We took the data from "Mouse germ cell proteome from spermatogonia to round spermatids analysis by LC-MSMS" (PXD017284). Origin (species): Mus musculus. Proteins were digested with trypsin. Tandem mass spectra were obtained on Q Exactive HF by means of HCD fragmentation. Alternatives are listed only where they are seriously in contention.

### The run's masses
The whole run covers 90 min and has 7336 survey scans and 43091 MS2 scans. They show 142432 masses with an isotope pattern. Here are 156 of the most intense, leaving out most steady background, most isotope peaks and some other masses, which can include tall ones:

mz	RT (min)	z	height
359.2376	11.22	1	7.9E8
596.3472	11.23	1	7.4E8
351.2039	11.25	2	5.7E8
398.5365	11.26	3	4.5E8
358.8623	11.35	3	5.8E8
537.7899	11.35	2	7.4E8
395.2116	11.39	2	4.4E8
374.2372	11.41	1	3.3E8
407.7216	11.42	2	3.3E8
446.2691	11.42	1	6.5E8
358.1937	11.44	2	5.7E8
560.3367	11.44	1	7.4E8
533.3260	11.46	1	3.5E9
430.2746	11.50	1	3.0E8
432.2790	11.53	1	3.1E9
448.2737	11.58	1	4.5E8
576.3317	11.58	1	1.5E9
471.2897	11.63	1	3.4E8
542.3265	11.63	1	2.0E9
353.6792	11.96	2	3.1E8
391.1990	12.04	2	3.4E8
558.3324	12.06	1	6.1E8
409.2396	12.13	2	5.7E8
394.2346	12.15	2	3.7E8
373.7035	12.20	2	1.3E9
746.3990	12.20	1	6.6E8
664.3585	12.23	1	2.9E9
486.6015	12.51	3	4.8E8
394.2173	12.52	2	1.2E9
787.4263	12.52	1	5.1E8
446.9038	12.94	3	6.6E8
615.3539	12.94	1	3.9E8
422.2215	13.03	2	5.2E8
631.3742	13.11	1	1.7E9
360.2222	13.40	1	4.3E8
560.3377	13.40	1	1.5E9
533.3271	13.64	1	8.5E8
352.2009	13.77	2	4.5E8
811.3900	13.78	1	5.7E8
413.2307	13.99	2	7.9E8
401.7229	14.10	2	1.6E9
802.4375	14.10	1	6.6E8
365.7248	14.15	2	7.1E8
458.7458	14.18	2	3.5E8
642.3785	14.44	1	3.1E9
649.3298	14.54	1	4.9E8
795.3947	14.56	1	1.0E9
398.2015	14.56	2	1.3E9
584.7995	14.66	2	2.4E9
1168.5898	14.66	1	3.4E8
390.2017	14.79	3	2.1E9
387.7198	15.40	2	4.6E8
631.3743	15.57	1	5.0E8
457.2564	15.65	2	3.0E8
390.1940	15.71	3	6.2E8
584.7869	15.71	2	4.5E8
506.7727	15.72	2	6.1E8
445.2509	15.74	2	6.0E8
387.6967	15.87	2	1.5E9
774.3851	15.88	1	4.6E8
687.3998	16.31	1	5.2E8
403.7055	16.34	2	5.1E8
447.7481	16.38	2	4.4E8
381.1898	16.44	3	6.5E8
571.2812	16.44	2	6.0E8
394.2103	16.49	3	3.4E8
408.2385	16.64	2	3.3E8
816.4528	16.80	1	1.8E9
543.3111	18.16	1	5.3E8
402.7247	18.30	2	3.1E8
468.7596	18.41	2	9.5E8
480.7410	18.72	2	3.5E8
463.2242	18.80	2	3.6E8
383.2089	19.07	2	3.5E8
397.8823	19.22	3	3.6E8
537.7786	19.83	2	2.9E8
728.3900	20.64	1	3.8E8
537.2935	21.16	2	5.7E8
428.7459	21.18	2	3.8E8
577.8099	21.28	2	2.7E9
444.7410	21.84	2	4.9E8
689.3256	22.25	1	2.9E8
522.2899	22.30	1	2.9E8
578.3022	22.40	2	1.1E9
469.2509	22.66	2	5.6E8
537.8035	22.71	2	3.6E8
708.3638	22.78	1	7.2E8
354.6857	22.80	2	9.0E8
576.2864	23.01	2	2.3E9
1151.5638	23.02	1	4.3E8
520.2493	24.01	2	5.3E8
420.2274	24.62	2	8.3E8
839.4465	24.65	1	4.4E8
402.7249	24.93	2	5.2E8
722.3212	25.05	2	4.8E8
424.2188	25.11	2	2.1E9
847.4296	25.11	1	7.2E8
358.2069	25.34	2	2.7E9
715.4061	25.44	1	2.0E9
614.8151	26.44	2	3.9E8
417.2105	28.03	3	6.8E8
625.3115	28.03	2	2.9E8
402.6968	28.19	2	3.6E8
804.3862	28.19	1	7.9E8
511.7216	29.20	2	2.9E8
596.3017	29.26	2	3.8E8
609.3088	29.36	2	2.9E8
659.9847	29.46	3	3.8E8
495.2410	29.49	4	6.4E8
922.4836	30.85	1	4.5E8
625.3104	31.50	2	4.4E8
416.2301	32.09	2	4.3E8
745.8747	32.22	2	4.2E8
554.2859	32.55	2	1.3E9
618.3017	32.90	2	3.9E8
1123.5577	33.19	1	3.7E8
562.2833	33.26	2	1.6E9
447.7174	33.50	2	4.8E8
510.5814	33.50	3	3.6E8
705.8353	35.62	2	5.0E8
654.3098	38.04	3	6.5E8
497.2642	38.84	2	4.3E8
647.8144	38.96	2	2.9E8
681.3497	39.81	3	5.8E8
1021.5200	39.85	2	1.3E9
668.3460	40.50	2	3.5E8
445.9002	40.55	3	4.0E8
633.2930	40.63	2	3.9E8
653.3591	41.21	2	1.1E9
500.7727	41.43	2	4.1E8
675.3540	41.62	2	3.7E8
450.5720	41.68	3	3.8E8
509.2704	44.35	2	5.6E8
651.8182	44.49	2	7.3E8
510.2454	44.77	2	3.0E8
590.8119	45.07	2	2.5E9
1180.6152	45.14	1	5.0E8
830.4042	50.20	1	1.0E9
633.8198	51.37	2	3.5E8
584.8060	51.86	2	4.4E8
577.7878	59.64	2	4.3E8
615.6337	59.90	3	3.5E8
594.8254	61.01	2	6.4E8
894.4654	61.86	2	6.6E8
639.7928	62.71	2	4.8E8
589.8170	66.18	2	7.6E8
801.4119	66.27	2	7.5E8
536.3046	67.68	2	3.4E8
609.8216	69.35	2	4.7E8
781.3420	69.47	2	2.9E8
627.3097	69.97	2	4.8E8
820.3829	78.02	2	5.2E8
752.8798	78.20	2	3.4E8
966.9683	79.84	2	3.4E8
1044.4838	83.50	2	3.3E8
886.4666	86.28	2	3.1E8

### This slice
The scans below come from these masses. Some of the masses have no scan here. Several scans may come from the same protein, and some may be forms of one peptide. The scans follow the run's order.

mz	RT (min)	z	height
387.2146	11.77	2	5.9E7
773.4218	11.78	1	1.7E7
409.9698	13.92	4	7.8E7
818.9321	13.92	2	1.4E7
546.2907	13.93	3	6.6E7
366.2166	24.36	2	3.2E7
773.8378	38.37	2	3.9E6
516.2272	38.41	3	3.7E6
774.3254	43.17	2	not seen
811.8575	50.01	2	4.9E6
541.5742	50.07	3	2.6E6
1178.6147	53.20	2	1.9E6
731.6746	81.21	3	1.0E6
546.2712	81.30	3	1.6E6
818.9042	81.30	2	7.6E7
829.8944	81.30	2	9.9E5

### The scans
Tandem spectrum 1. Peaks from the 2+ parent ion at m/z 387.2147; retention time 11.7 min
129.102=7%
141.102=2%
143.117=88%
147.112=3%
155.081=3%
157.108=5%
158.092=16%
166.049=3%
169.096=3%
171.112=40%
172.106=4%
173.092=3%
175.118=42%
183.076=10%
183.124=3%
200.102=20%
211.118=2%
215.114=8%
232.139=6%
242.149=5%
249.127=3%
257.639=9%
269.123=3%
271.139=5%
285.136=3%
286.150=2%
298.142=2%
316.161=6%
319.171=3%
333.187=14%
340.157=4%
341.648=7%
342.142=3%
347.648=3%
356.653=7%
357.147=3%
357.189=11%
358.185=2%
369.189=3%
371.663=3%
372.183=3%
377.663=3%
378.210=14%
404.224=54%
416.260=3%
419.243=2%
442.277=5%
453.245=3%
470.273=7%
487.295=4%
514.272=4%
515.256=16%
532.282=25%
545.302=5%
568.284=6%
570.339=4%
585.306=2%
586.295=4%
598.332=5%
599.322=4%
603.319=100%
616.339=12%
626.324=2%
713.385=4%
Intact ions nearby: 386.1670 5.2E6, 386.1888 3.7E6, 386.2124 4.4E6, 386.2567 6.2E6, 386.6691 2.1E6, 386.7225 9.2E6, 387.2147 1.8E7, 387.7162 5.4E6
Annotated peaks: a(2) (143.117), AT-H2O internal (155.081), y(1)-H2O (157.108), y(1)-NH3 (158.092), b(2) (171.112), AQ-CO internal (172.106), AT internal (173.092), y(1) (175.118), AQ internal (200.102), y(2)-NH3 (215.114), y(2) (232.139), b(3) (242.149), y(5)-H2O++ (257.639), AQA internal (271.139), y(3)-NH3 (316.161), y(3) (333.187), p-H2O++ (378.210), y(4) (404.224), y(5)-H2O (514.272), y(5)-NH3 (515.256), y(5) (532.282), y(6)-H2O (585.306), y(6)-NH3 (586.295), y(6) (603.319)
ID: AVAQATGR
Chance of being right: 99%
From: DNA ligase 1 (Lig1, P37913)

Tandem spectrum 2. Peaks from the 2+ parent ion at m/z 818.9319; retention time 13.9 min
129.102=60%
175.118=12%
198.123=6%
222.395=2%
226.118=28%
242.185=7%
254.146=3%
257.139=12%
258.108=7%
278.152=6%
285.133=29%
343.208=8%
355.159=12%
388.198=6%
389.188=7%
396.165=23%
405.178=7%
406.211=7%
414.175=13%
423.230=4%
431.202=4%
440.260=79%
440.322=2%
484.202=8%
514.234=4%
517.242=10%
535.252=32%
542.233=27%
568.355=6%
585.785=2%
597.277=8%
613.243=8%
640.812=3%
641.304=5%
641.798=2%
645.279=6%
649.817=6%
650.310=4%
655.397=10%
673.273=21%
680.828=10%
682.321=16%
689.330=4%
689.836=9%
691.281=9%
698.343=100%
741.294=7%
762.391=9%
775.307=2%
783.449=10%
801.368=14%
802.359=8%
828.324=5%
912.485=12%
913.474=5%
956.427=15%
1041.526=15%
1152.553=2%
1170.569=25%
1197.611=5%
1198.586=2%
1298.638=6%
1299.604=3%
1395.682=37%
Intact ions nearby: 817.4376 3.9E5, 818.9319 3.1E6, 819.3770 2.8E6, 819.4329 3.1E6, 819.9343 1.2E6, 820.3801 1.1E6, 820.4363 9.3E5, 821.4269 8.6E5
Annotated peaks: y(1) (175.118), PQ-CO internal (198.123), PQ internal (226.118), b(2) (242.185), QE internal (258.108), y(3) (343.208), PQE internal (355.159), y(4)-NH3 (423.230), y(4) (440.260), PQEE internal (484.202), y(5) (568.355), y(10)++ (585.785), PQEEE internal (613.243), y(11)-H2O++ (640.812), y(11)-NH3++ (641.304), y(11)++ (649.817), y(12)-NH3++ (689.836), y(12)++ (698.343), y(13)++ (762.391), y(7) (783.449), y(8) (912.485), y(9) (1041.526), y(10)-H2O (1152.553), y(10) (1170.569), b(10) (1197.611), y(11) (1298.638), y(12) (1395.682)
ID: LKPQEEEQSKPPAR
Chance of being right: 99%
From: DNA ligase 1 (Lig1, P37913)

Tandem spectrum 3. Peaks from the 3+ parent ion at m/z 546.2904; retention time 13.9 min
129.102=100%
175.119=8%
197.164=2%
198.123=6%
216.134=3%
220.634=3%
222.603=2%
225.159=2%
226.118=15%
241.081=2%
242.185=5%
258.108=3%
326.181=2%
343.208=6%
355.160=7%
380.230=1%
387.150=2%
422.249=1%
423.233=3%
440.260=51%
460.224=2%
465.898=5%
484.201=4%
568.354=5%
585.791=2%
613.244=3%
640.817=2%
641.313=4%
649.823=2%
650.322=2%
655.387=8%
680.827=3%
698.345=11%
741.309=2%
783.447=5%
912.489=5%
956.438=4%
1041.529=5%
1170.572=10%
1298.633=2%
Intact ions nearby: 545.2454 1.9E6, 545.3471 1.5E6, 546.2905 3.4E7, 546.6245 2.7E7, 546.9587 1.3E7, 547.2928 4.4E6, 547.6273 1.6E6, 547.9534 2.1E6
The same neutral mass as scan 2, in a different charge state and at about the same time. Shared peaks include that scan's y(7), y(8), y(9), y(10), y(10)++, y(11), y(11)++ and y(12)++.
Annotated peaks: y(1) (175.119), PQ-CO internal (198.123), SK internal (216.134), y(4)++ (220.634), b(2)-NH3 (225.159), PQ internal (226.118), b(2) (242.185), QE internal (258.108), y(3)-NH3 (326.181), y(3) (343.208), PQE internal (355.160), QEE internal (387.150), y(4)-H2O (422.249), y(4)-NH3 (423.233), y(4) (440.260), y(12)+++ (465.898), PQEE internal (484.201), y(5) (568.354), y(10)++ (585.791), PQEEE internal (613.244), y(11)-H2O++ (640.817), y(11)++ (649.823), y(11)++ isotope (650.322), y(6) (655.387), y(12)++ (698.345), y(7) (783.447), y(8) (912.489), y(9) (1041.529), y(10) (1170.572), y(11) (1298.633)
ID: LKPQEEEQSKPPAR
Chance of being right: 99%
From: DNA ligase 1 (Lig1, P37913)

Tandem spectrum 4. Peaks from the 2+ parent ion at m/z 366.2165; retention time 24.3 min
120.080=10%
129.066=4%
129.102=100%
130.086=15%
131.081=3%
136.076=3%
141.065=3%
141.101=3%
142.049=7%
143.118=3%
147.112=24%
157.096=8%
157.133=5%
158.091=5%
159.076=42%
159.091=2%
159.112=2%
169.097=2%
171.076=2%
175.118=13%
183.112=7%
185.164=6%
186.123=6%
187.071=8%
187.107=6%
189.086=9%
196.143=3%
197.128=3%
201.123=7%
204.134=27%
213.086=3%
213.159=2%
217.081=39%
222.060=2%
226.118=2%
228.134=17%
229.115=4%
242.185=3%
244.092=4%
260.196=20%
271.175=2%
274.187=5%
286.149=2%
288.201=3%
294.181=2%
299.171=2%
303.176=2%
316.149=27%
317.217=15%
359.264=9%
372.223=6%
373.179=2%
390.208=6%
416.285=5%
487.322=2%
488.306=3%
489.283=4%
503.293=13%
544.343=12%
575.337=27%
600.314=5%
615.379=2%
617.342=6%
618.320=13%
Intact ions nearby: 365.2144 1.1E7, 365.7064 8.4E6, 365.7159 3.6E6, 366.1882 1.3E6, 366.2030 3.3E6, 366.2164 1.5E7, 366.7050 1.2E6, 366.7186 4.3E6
Annotated peaks: a(2) (129.102), y(1)-NH3 (130.086), y(1) (147.112), b(2) (157.096), b(3)-H2O (226.118), y(2)-H2O (242.185), y(2) (260.196), VSE internal (316.149), y(3) (359.264), y(4) (488.306), y(5) (575.337)
ID: GVSEVLK
Chance of being right: 60%
Lower-ranked matches: GVSEVIK, probability 40%
From: DNA ligase 1 (Lig1, P37913) (or a close relative)

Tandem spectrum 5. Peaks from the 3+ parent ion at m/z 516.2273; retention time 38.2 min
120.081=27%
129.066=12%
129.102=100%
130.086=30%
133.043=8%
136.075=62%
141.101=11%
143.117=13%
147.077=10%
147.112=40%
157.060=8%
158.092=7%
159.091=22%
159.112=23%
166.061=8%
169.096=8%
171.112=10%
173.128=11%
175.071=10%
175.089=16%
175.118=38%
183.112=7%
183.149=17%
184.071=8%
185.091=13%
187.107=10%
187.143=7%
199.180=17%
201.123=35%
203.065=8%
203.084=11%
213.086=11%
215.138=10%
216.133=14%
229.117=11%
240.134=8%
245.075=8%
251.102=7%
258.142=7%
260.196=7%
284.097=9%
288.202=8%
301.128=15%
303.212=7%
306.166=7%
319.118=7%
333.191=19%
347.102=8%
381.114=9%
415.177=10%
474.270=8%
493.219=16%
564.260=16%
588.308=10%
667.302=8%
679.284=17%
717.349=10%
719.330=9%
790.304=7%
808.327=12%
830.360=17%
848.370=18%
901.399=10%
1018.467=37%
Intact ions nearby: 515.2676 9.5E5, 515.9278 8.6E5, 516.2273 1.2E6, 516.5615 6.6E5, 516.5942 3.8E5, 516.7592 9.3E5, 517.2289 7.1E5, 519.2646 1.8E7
Annotated peaks: y(1)-H2O (129.102), y(1)-NH3 (130.086), immonium C(cam) (133.043), immonium Y (136.075), y(1) (147.112), immonium W (159.091), y(2) (333.191), DAC[Carbamidomethyl] internal (347.102), y(3) (493.219), y(4) (564.260), y(5) (679.284), y(6) (808.327), y(8) (1018.467)
ID: NNYHPIEDAC[Carbamidomethyl]WK
Chance of being right: 99%
From: DNA ligase 1 (Lig1, P37913)

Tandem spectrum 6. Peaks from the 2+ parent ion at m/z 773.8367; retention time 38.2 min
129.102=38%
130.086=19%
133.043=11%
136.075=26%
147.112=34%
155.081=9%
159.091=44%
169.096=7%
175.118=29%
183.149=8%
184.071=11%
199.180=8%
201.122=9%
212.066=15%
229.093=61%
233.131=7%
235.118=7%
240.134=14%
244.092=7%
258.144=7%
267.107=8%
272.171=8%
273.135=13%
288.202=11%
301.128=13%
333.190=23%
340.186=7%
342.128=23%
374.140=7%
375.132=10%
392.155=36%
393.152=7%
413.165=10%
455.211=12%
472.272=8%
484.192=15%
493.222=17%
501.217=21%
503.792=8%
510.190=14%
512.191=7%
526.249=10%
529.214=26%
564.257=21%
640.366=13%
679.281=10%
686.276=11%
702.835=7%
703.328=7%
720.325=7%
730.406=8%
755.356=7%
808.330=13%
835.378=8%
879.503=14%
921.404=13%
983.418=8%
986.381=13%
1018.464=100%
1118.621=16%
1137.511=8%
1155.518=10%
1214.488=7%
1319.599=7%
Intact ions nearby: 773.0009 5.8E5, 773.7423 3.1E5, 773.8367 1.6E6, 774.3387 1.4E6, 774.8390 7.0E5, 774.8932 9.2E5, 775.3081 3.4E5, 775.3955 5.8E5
The same neutral mass as scan 5, at another charge and at about the same time. Recurring here: that scan's y(1), y(2), y(3), y(4), y(5), y(6) and y(8).
Annotated peaks: y(1)-H2O (129.102), y(1)-NH3 (130.086), immonium C(cam) (133.043), immonium Y (136.075), y(1) (147.112), immonium W (159.091), b(2)-NH3 (212.066), b(2) (229.093), HP internal (235.118), YH-CO internal (273.135), YH internal (301.128), y(2) (333.190), PIE internal (340.186), b(3)-H2O (374.140), b(3)-NH3 (375.132), b(3) (392.155), PIED internal (455.211), y(3) (493.222), y(8)-NH3++ (501.217), b(4)-NH3 (512.191), PIEDA internal (526.249), b(4) (529.214), y(4) (564.257), y(5) (679.281), PIEDAC[Carbamidomethyl] internal (686.276), y(6) (808.330), y(7) (921.404), b(8) (983.418), y(8) (1018.464), y(9)-H2O (1137.511), y(9) (1155.518), b(10) (1214.488)
ID: NNYHPIEDAC[Carbamidomethyl]WK
Chance of being right: 99%
From: DNA ligase 1 (Lig1, P37913)

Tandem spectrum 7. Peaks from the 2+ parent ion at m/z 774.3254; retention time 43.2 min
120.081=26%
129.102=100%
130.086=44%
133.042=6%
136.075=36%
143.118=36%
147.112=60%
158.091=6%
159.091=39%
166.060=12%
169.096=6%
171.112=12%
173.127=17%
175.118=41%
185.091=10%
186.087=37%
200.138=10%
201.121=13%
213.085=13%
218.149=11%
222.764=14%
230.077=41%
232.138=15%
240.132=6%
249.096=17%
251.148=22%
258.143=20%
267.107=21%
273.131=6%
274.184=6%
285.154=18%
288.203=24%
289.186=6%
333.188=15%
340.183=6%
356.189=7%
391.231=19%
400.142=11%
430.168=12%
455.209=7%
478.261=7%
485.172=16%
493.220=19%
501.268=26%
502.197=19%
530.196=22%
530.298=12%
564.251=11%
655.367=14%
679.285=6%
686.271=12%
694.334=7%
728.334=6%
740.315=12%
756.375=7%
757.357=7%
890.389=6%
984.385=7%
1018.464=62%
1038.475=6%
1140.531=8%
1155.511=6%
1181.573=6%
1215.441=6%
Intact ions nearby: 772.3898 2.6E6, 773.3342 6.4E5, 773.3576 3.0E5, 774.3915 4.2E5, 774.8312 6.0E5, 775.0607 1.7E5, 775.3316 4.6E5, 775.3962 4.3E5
Relative to scan 5, this peptide measures about 0.98 Da heavier. Shared peaks include that scan's y(1), y(2), y(3), y(4), y(5) and y(8).
Annotated peaks: y(1)-H2O (129.102), y(1)-NH3 (130.086), immonium C(cam) (133.042), immonium Y (136.075), y(1) (147.112), immonium W (159.091), b(2) (230.077), y(2) (333.188), PIE internal (340.183), PIED internal (455.209), y(3) (493.220), b(4) (530.196), y(4) (564.251), y(5) (679.285), b(8) (984.385), y(8) (1018.464), y(9) (1155.511)
ID: NN[Deamidated]YHPIEDAC[Carbamidomethyl]WK
Chance of being right: 70%
Lower-ranked matches: N[Deamidated]NYHPIEDAC[Carbamidomethyl]WK, probability 25%
From: DNA ligase 1 (Lig1, P37913)

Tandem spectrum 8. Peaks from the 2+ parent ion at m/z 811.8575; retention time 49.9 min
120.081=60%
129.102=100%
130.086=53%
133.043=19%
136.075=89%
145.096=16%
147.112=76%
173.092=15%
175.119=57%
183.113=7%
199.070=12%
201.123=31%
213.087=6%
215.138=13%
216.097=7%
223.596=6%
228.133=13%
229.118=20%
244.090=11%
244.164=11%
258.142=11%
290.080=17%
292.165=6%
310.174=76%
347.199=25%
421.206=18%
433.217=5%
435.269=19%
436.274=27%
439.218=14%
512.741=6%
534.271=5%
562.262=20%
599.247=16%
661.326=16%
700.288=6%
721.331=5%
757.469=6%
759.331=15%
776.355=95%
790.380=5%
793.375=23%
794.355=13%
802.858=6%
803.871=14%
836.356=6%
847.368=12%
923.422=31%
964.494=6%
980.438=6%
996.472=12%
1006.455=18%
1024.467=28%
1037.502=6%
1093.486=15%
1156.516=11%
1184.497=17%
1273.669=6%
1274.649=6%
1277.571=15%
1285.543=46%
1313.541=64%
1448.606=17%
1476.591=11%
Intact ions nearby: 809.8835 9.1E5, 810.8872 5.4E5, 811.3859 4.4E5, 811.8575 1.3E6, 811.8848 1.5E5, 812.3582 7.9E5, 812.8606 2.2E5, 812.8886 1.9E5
Annotated peaks: immonium F (120.081), y(1)-H2O (129.102), y(1)-NH3 (130.086), immonium C(cam) (133.043), immonium Y (136.075), y(1) (147.112), EV-CO internal (201.123), EV internal (229.118), C[Carbamidomethyl]E internal (290.080), y(2)-H2O (292.165), y(2) (310.174), y(3)-H2O (421.206), b(3) (433.217), y(3) (439.218), b(8)++ (512.741), b(4) (562.262), y(4) (599.247), b(5) (661.326), y(5) (700.288), b(6)-NH3 (759.331), b(6) (776.355), p-H2O++ (802.858), y(6) (847.368), b(7) (923.422), a(8) (996.472), b(8)-H2O (1006.455), b(8) (1024.467), b(9) (1184.497), a(10) (1285.543), b(10) (1313.541), y(11)-H2O (1448.606), b(11) (1476.591)
ID: RFEEVDFTC[Carbamidomethyl]EYK
Chance of being right: 99%
From: DNA ligase 1 (Lig1, P37913)

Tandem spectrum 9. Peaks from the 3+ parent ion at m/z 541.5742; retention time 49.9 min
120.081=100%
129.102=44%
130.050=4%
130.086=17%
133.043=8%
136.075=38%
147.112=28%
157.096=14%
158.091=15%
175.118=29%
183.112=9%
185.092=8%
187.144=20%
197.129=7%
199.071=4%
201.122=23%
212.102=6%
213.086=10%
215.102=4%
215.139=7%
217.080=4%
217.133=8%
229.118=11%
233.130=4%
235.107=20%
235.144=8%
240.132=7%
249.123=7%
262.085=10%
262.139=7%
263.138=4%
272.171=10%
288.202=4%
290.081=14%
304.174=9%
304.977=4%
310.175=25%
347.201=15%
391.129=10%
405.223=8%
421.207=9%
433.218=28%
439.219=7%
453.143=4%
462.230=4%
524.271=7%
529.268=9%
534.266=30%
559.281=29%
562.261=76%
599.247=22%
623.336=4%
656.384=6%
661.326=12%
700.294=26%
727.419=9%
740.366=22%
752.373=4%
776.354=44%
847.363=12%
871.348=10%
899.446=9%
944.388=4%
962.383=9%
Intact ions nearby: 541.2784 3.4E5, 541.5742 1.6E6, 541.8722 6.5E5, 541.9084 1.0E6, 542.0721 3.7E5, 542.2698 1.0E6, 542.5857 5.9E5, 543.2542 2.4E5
The same neutral mass as scan 8, in a different charge state and at about the same time. The peaks in common include that scan's b(5), b(6), y(1), y(2), y(3), y(4), y(5) and y(6).
Annotated peaks: immonium F (120.081), y(1)-H2O (129.102), y(1)-NH3 (130.086), immonium C(cam) (133.043), immonium Y (136.075), y(1) (147.112), EV-CO internal (201.122), VD internal (215.102), EV internal (229.118), FT internal (249.123), TC[Carbamidomethyl] internal (262.085), C[Carbamidomethyl]E internal (290.081), b(2) (304.174), y(2) (310.175), TC[Carbamidomethyl]E internal (391.129), a(3) (405.223), y(3)-H2O (421.207), b(3) (433.218), y(3) (439.219), C[Carbamidomethyl]EY internal (453.143), a(4) (534.266), b(4) (562.261), y(4) (599.247), b(5) (661.326), y(5) (700.294), b(6) (776.354), y(6) (847.363), y(7) (962.383)
ID: RFEEVDFTC[Carbamidomethyl]EYK
Chance of being right: 99%
From: DNA ligase 1 (Lig1, P37913)

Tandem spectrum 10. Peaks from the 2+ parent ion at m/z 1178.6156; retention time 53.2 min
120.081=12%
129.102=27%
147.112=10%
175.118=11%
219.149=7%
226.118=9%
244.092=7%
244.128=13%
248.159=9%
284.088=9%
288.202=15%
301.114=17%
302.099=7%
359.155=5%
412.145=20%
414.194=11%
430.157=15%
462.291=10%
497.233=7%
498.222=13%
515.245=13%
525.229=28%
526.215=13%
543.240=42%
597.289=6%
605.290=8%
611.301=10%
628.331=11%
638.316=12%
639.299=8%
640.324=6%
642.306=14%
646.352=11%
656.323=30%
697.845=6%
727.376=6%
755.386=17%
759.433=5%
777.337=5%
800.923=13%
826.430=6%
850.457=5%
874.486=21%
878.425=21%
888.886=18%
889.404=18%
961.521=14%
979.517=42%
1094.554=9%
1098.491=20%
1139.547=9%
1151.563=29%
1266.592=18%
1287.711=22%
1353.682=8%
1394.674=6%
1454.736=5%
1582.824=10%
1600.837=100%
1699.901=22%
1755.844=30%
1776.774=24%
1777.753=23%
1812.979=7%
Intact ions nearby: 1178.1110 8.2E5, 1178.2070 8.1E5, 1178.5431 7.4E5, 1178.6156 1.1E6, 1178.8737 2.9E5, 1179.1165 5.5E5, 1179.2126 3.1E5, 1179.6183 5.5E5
Annotated peaks: y(1)-H2O (129.102), y(1) (147.112), DQ internal (244.092), y(2) (248.159), b(3)-H2O (284.088), GDQ internal (301.114), b(3) (302.099), b(4)-H2O (412.145), GDQL internal (414.194), b(4) (430.157), y(4) (462.291), a(5) (515.245), b(5)-H2O (525.229), b(5)-NH3 (526.215), b(5) (543.240), a(6) (628.331), b(6)-H2O (638.316), b(6)-NH3 (639.299), PSEPTK internal (640.324), b(6) (656.323), b(7) (755.386), y(15)++ (800.923), y(16)++ (850.457), y(8) (874.486), y(9) (961.521), y(12) (1287.711), y(15)-H2O (1582.824), y(15) (1600.837), y(16) (1699.901), y(17) (1812.979)
ID: EGDQLIVPSEPTKSPESVTLTK picked at isotope +1
Chance of being right: 99%
From: DNA ligase 1 (Lig1, P37913)

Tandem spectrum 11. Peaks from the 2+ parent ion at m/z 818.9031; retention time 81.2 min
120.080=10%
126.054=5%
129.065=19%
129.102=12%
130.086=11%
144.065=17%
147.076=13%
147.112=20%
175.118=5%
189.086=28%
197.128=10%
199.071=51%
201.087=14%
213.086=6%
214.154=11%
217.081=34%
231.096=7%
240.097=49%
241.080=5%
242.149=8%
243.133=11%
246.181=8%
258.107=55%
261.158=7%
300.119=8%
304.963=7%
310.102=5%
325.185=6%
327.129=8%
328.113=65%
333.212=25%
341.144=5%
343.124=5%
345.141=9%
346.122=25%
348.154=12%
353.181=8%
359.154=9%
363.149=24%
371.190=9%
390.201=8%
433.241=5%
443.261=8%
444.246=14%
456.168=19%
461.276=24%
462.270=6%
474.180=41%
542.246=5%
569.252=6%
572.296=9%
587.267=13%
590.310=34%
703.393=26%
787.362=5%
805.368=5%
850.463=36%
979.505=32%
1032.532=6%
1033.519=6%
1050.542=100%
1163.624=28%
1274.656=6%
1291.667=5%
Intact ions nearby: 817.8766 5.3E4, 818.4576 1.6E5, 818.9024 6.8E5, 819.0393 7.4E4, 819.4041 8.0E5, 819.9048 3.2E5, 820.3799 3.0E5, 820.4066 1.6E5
Annotated peaks: immonium F (120.080), y(1)-H2O (129.102), y(1)-NH3 (130.086), y(1) (147.112), a(2) (189.086), b(2)-H2O (199.071), AE internal (201.087), TE-H2O internal (213.086), QI-CO internal (214.154), b(2) (217.081), TE internal (231.096), EQ-H2O internal (240.097), QI internal (242.149), LE internal (243.133), y(2) (246.181), EQ internal (258.107), FL internal (261.158), EQS-H2O internal (327.129), b(3)-H2O (328.113), y(3) (333.212), TEQ-H2O internal (341.144), EQS internal (345.141), b(3) (346.122), AEF internal (348.154), EQI-H2O internal (353.181), TEQ internal (359.154), EQI internal (371.190), EFL internal (390.201), y(4)-H2O (443.261), y(4)-NH3 (444.246), b(4)-H2O (456.168), b(4) (474.180), b(5)-H2O (569.252), y(5)-H2O (572.296), b(5) (587.267), y(5) (590.310), y(6) (703.393), y(7) (850.463), y(8) (979.505), y(9)-H2O (1032.532), y(9)-NH3 (1033.519), y(9) (1050.542), y(10) (1163.624), y(11)-NH3 (1274.656)
ID: DTEQIAEFLEQSVK
Chance of being right: 99%
From: DNA ligase 1 (Lig1, P37913)

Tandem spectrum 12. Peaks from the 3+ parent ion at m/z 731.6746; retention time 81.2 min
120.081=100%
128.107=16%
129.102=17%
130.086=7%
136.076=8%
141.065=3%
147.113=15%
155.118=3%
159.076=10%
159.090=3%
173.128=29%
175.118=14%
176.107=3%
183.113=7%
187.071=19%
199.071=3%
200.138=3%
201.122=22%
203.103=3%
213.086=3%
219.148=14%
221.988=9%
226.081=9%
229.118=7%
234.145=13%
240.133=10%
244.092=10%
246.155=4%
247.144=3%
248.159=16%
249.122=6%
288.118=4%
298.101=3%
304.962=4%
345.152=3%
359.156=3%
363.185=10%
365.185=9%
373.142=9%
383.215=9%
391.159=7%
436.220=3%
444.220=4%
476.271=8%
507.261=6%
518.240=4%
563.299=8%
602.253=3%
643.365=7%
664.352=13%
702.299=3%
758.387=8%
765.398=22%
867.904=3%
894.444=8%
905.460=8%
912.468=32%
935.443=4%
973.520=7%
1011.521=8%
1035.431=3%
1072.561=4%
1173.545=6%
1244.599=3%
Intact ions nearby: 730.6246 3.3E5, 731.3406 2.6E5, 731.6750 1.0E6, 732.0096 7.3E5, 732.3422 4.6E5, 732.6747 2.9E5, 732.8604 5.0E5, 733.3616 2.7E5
Annotated peaks: immonium F (120.081), y(1)-H2O (129.102), y(1)-NH3 (130.086), y(1) (147.113), EG-CO internal (159.076), SL-CO internal (173.128), SL-H2O internal (183.113), EG internal (187.071), SL internal (201.122), TT internal (203.103), FV-CO internal (219.148), b(2)-H2O (226.081), VE internal (229.118), b(2) (244.092), FV internal (247.144), y(2) (248.159), FT internal (249.122), TEG internal (288.118), y(3) (363.185), b(3) (391.159), y(4) (476.271), y(5) (563.299), b(5)-NH3 (602.253), y(6) (664.352), b(6)-H2O (702.299), y(7) (765.398), y(8)-H2O (894.444), y(8) (912.468), y(9) (1011.521), b(9) (1035.431)
ID: ENFVETEGEFVFTTSLDTK
Chance of being right: 99%
From: DNA ligase 1 (Lig1, P37913)

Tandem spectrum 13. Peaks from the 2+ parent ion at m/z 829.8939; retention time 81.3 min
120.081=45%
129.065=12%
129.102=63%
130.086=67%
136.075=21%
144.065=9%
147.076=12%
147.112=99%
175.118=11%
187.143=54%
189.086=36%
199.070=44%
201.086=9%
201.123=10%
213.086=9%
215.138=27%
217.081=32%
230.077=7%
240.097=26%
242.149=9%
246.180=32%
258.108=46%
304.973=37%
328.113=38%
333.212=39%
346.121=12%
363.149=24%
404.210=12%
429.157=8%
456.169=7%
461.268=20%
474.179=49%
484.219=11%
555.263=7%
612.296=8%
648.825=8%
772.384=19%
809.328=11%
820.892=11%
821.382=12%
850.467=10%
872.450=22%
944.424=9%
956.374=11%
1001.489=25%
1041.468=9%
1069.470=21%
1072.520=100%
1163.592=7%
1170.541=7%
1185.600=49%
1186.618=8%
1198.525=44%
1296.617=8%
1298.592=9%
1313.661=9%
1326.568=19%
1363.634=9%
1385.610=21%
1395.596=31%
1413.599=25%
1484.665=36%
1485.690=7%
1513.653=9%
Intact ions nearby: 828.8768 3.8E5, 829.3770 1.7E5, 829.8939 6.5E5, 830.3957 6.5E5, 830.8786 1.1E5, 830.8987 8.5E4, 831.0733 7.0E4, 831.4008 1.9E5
Relative to scan 11, the neutral mass is about 21.98 Da heavier. The peaks in common include that scan's b(2), b(3), b(4), y(1), y(2) and y(3). Shifted by that mass: scan 11's y(5) to 612.296, y(7) to 872.450, y(8) to 1001.489, y(9) to 1072.520, y(10) to 1185.600.
Annotated peaks: immonium F (120.081), y(1)-H2O (129.102), y(1)-NH3 (130.086), y(1) (147.112), a(2) (189.086), b(2)-H2O (199.070), AE internal (201.086), b(2) (217.081), EQ-H2O internal (240.097), QI internal (242.149), y(2) (246.180), EQ internal (258.108), b(3)-H2O (328.113), y(3) (333.212), b(3) (346.121), b(4)-H2O (456.169), y(4) (461.268), b(4) (474.179), y(5) (612.296), y(11)-NH3++ (648.825), y(13)++ (772.384), p-H2O++ (820.892), p-NH3++ (821.382), y(7) (872.450), y(8) (1001.489), y(9) (1072.520), y(10) (1185.600), b(10) (1198.525), y(11)-NH3 (1296.617), y(11) (1313.661), b(11) (1326.568), a(12) (1385.610), b(12)-H2O (1395.596), b(12) (1413.599)
ID: DTEQIAEFLEQSVK, carrying a sodium ion in place of a proton (+21.982 Da) at an undetermined site
Chance of being right: 90%
From: DNA ligase 1 (Lig1, P37913)

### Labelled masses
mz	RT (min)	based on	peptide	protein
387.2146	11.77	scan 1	AVAQATGR	Lig1
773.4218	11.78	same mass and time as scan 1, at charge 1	AVAQATGR	Lig1
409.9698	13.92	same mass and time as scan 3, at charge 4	LKPQEEEQSKPPAR	Lig1
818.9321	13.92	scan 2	LKPQEEEQSKPPAR	Lig1
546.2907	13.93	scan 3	LKPQEEEQSKPPAR	Lig1
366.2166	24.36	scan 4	GVSEVLK (I or L uncertain)	Lig1 (or a close relative)
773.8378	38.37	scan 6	NNYHPIEDAC[Carbamidomethyl]WK	Lig1
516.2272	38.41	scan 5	NNYHPIEDAC[Carbamidomethyl]WK	Lig1
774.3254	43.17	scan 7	NN[Deamidated]YHPIEDAC[Carbamidomethyl]WK (site uncertain)	Lig1
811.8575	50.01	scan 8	RFEEVDFTC[Carbamidomethyl]EYK	Lig1
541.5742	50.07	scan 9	RFEEVDFTC[Carbamidomethyl]EYK	Lig1
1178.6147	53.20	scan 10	EGDQLIVPSEPTKSPESVTLTK picked at isotope +1	Lig1
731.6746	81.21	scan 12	ENFVETEGEFVFTTSLDTK	Lig1
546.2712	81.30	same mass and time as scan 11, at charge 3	DTEQIAEFLEQSVK	Lig1
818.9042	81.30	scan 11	DTEQIAEFLEQSVK	Lig1
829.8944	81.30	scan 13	DTEQIAEFLEQSVK and a sodium ion in place of a proton (+21.982 Da), position not fixed by the fragments	Lig1

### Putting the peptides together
- Scans 1, 2, 3, 4, 5, 6, 7, 8, 9, 10, 11, 12 and 13: 8 peptides of DNA ligase 1 (Lig1, P37913). These scans cover residues 175-196, 209-222, 269-280, 355-362, 548-566 and 682-714 of its 916 residues. 1 of the peptides could also come from a close relative.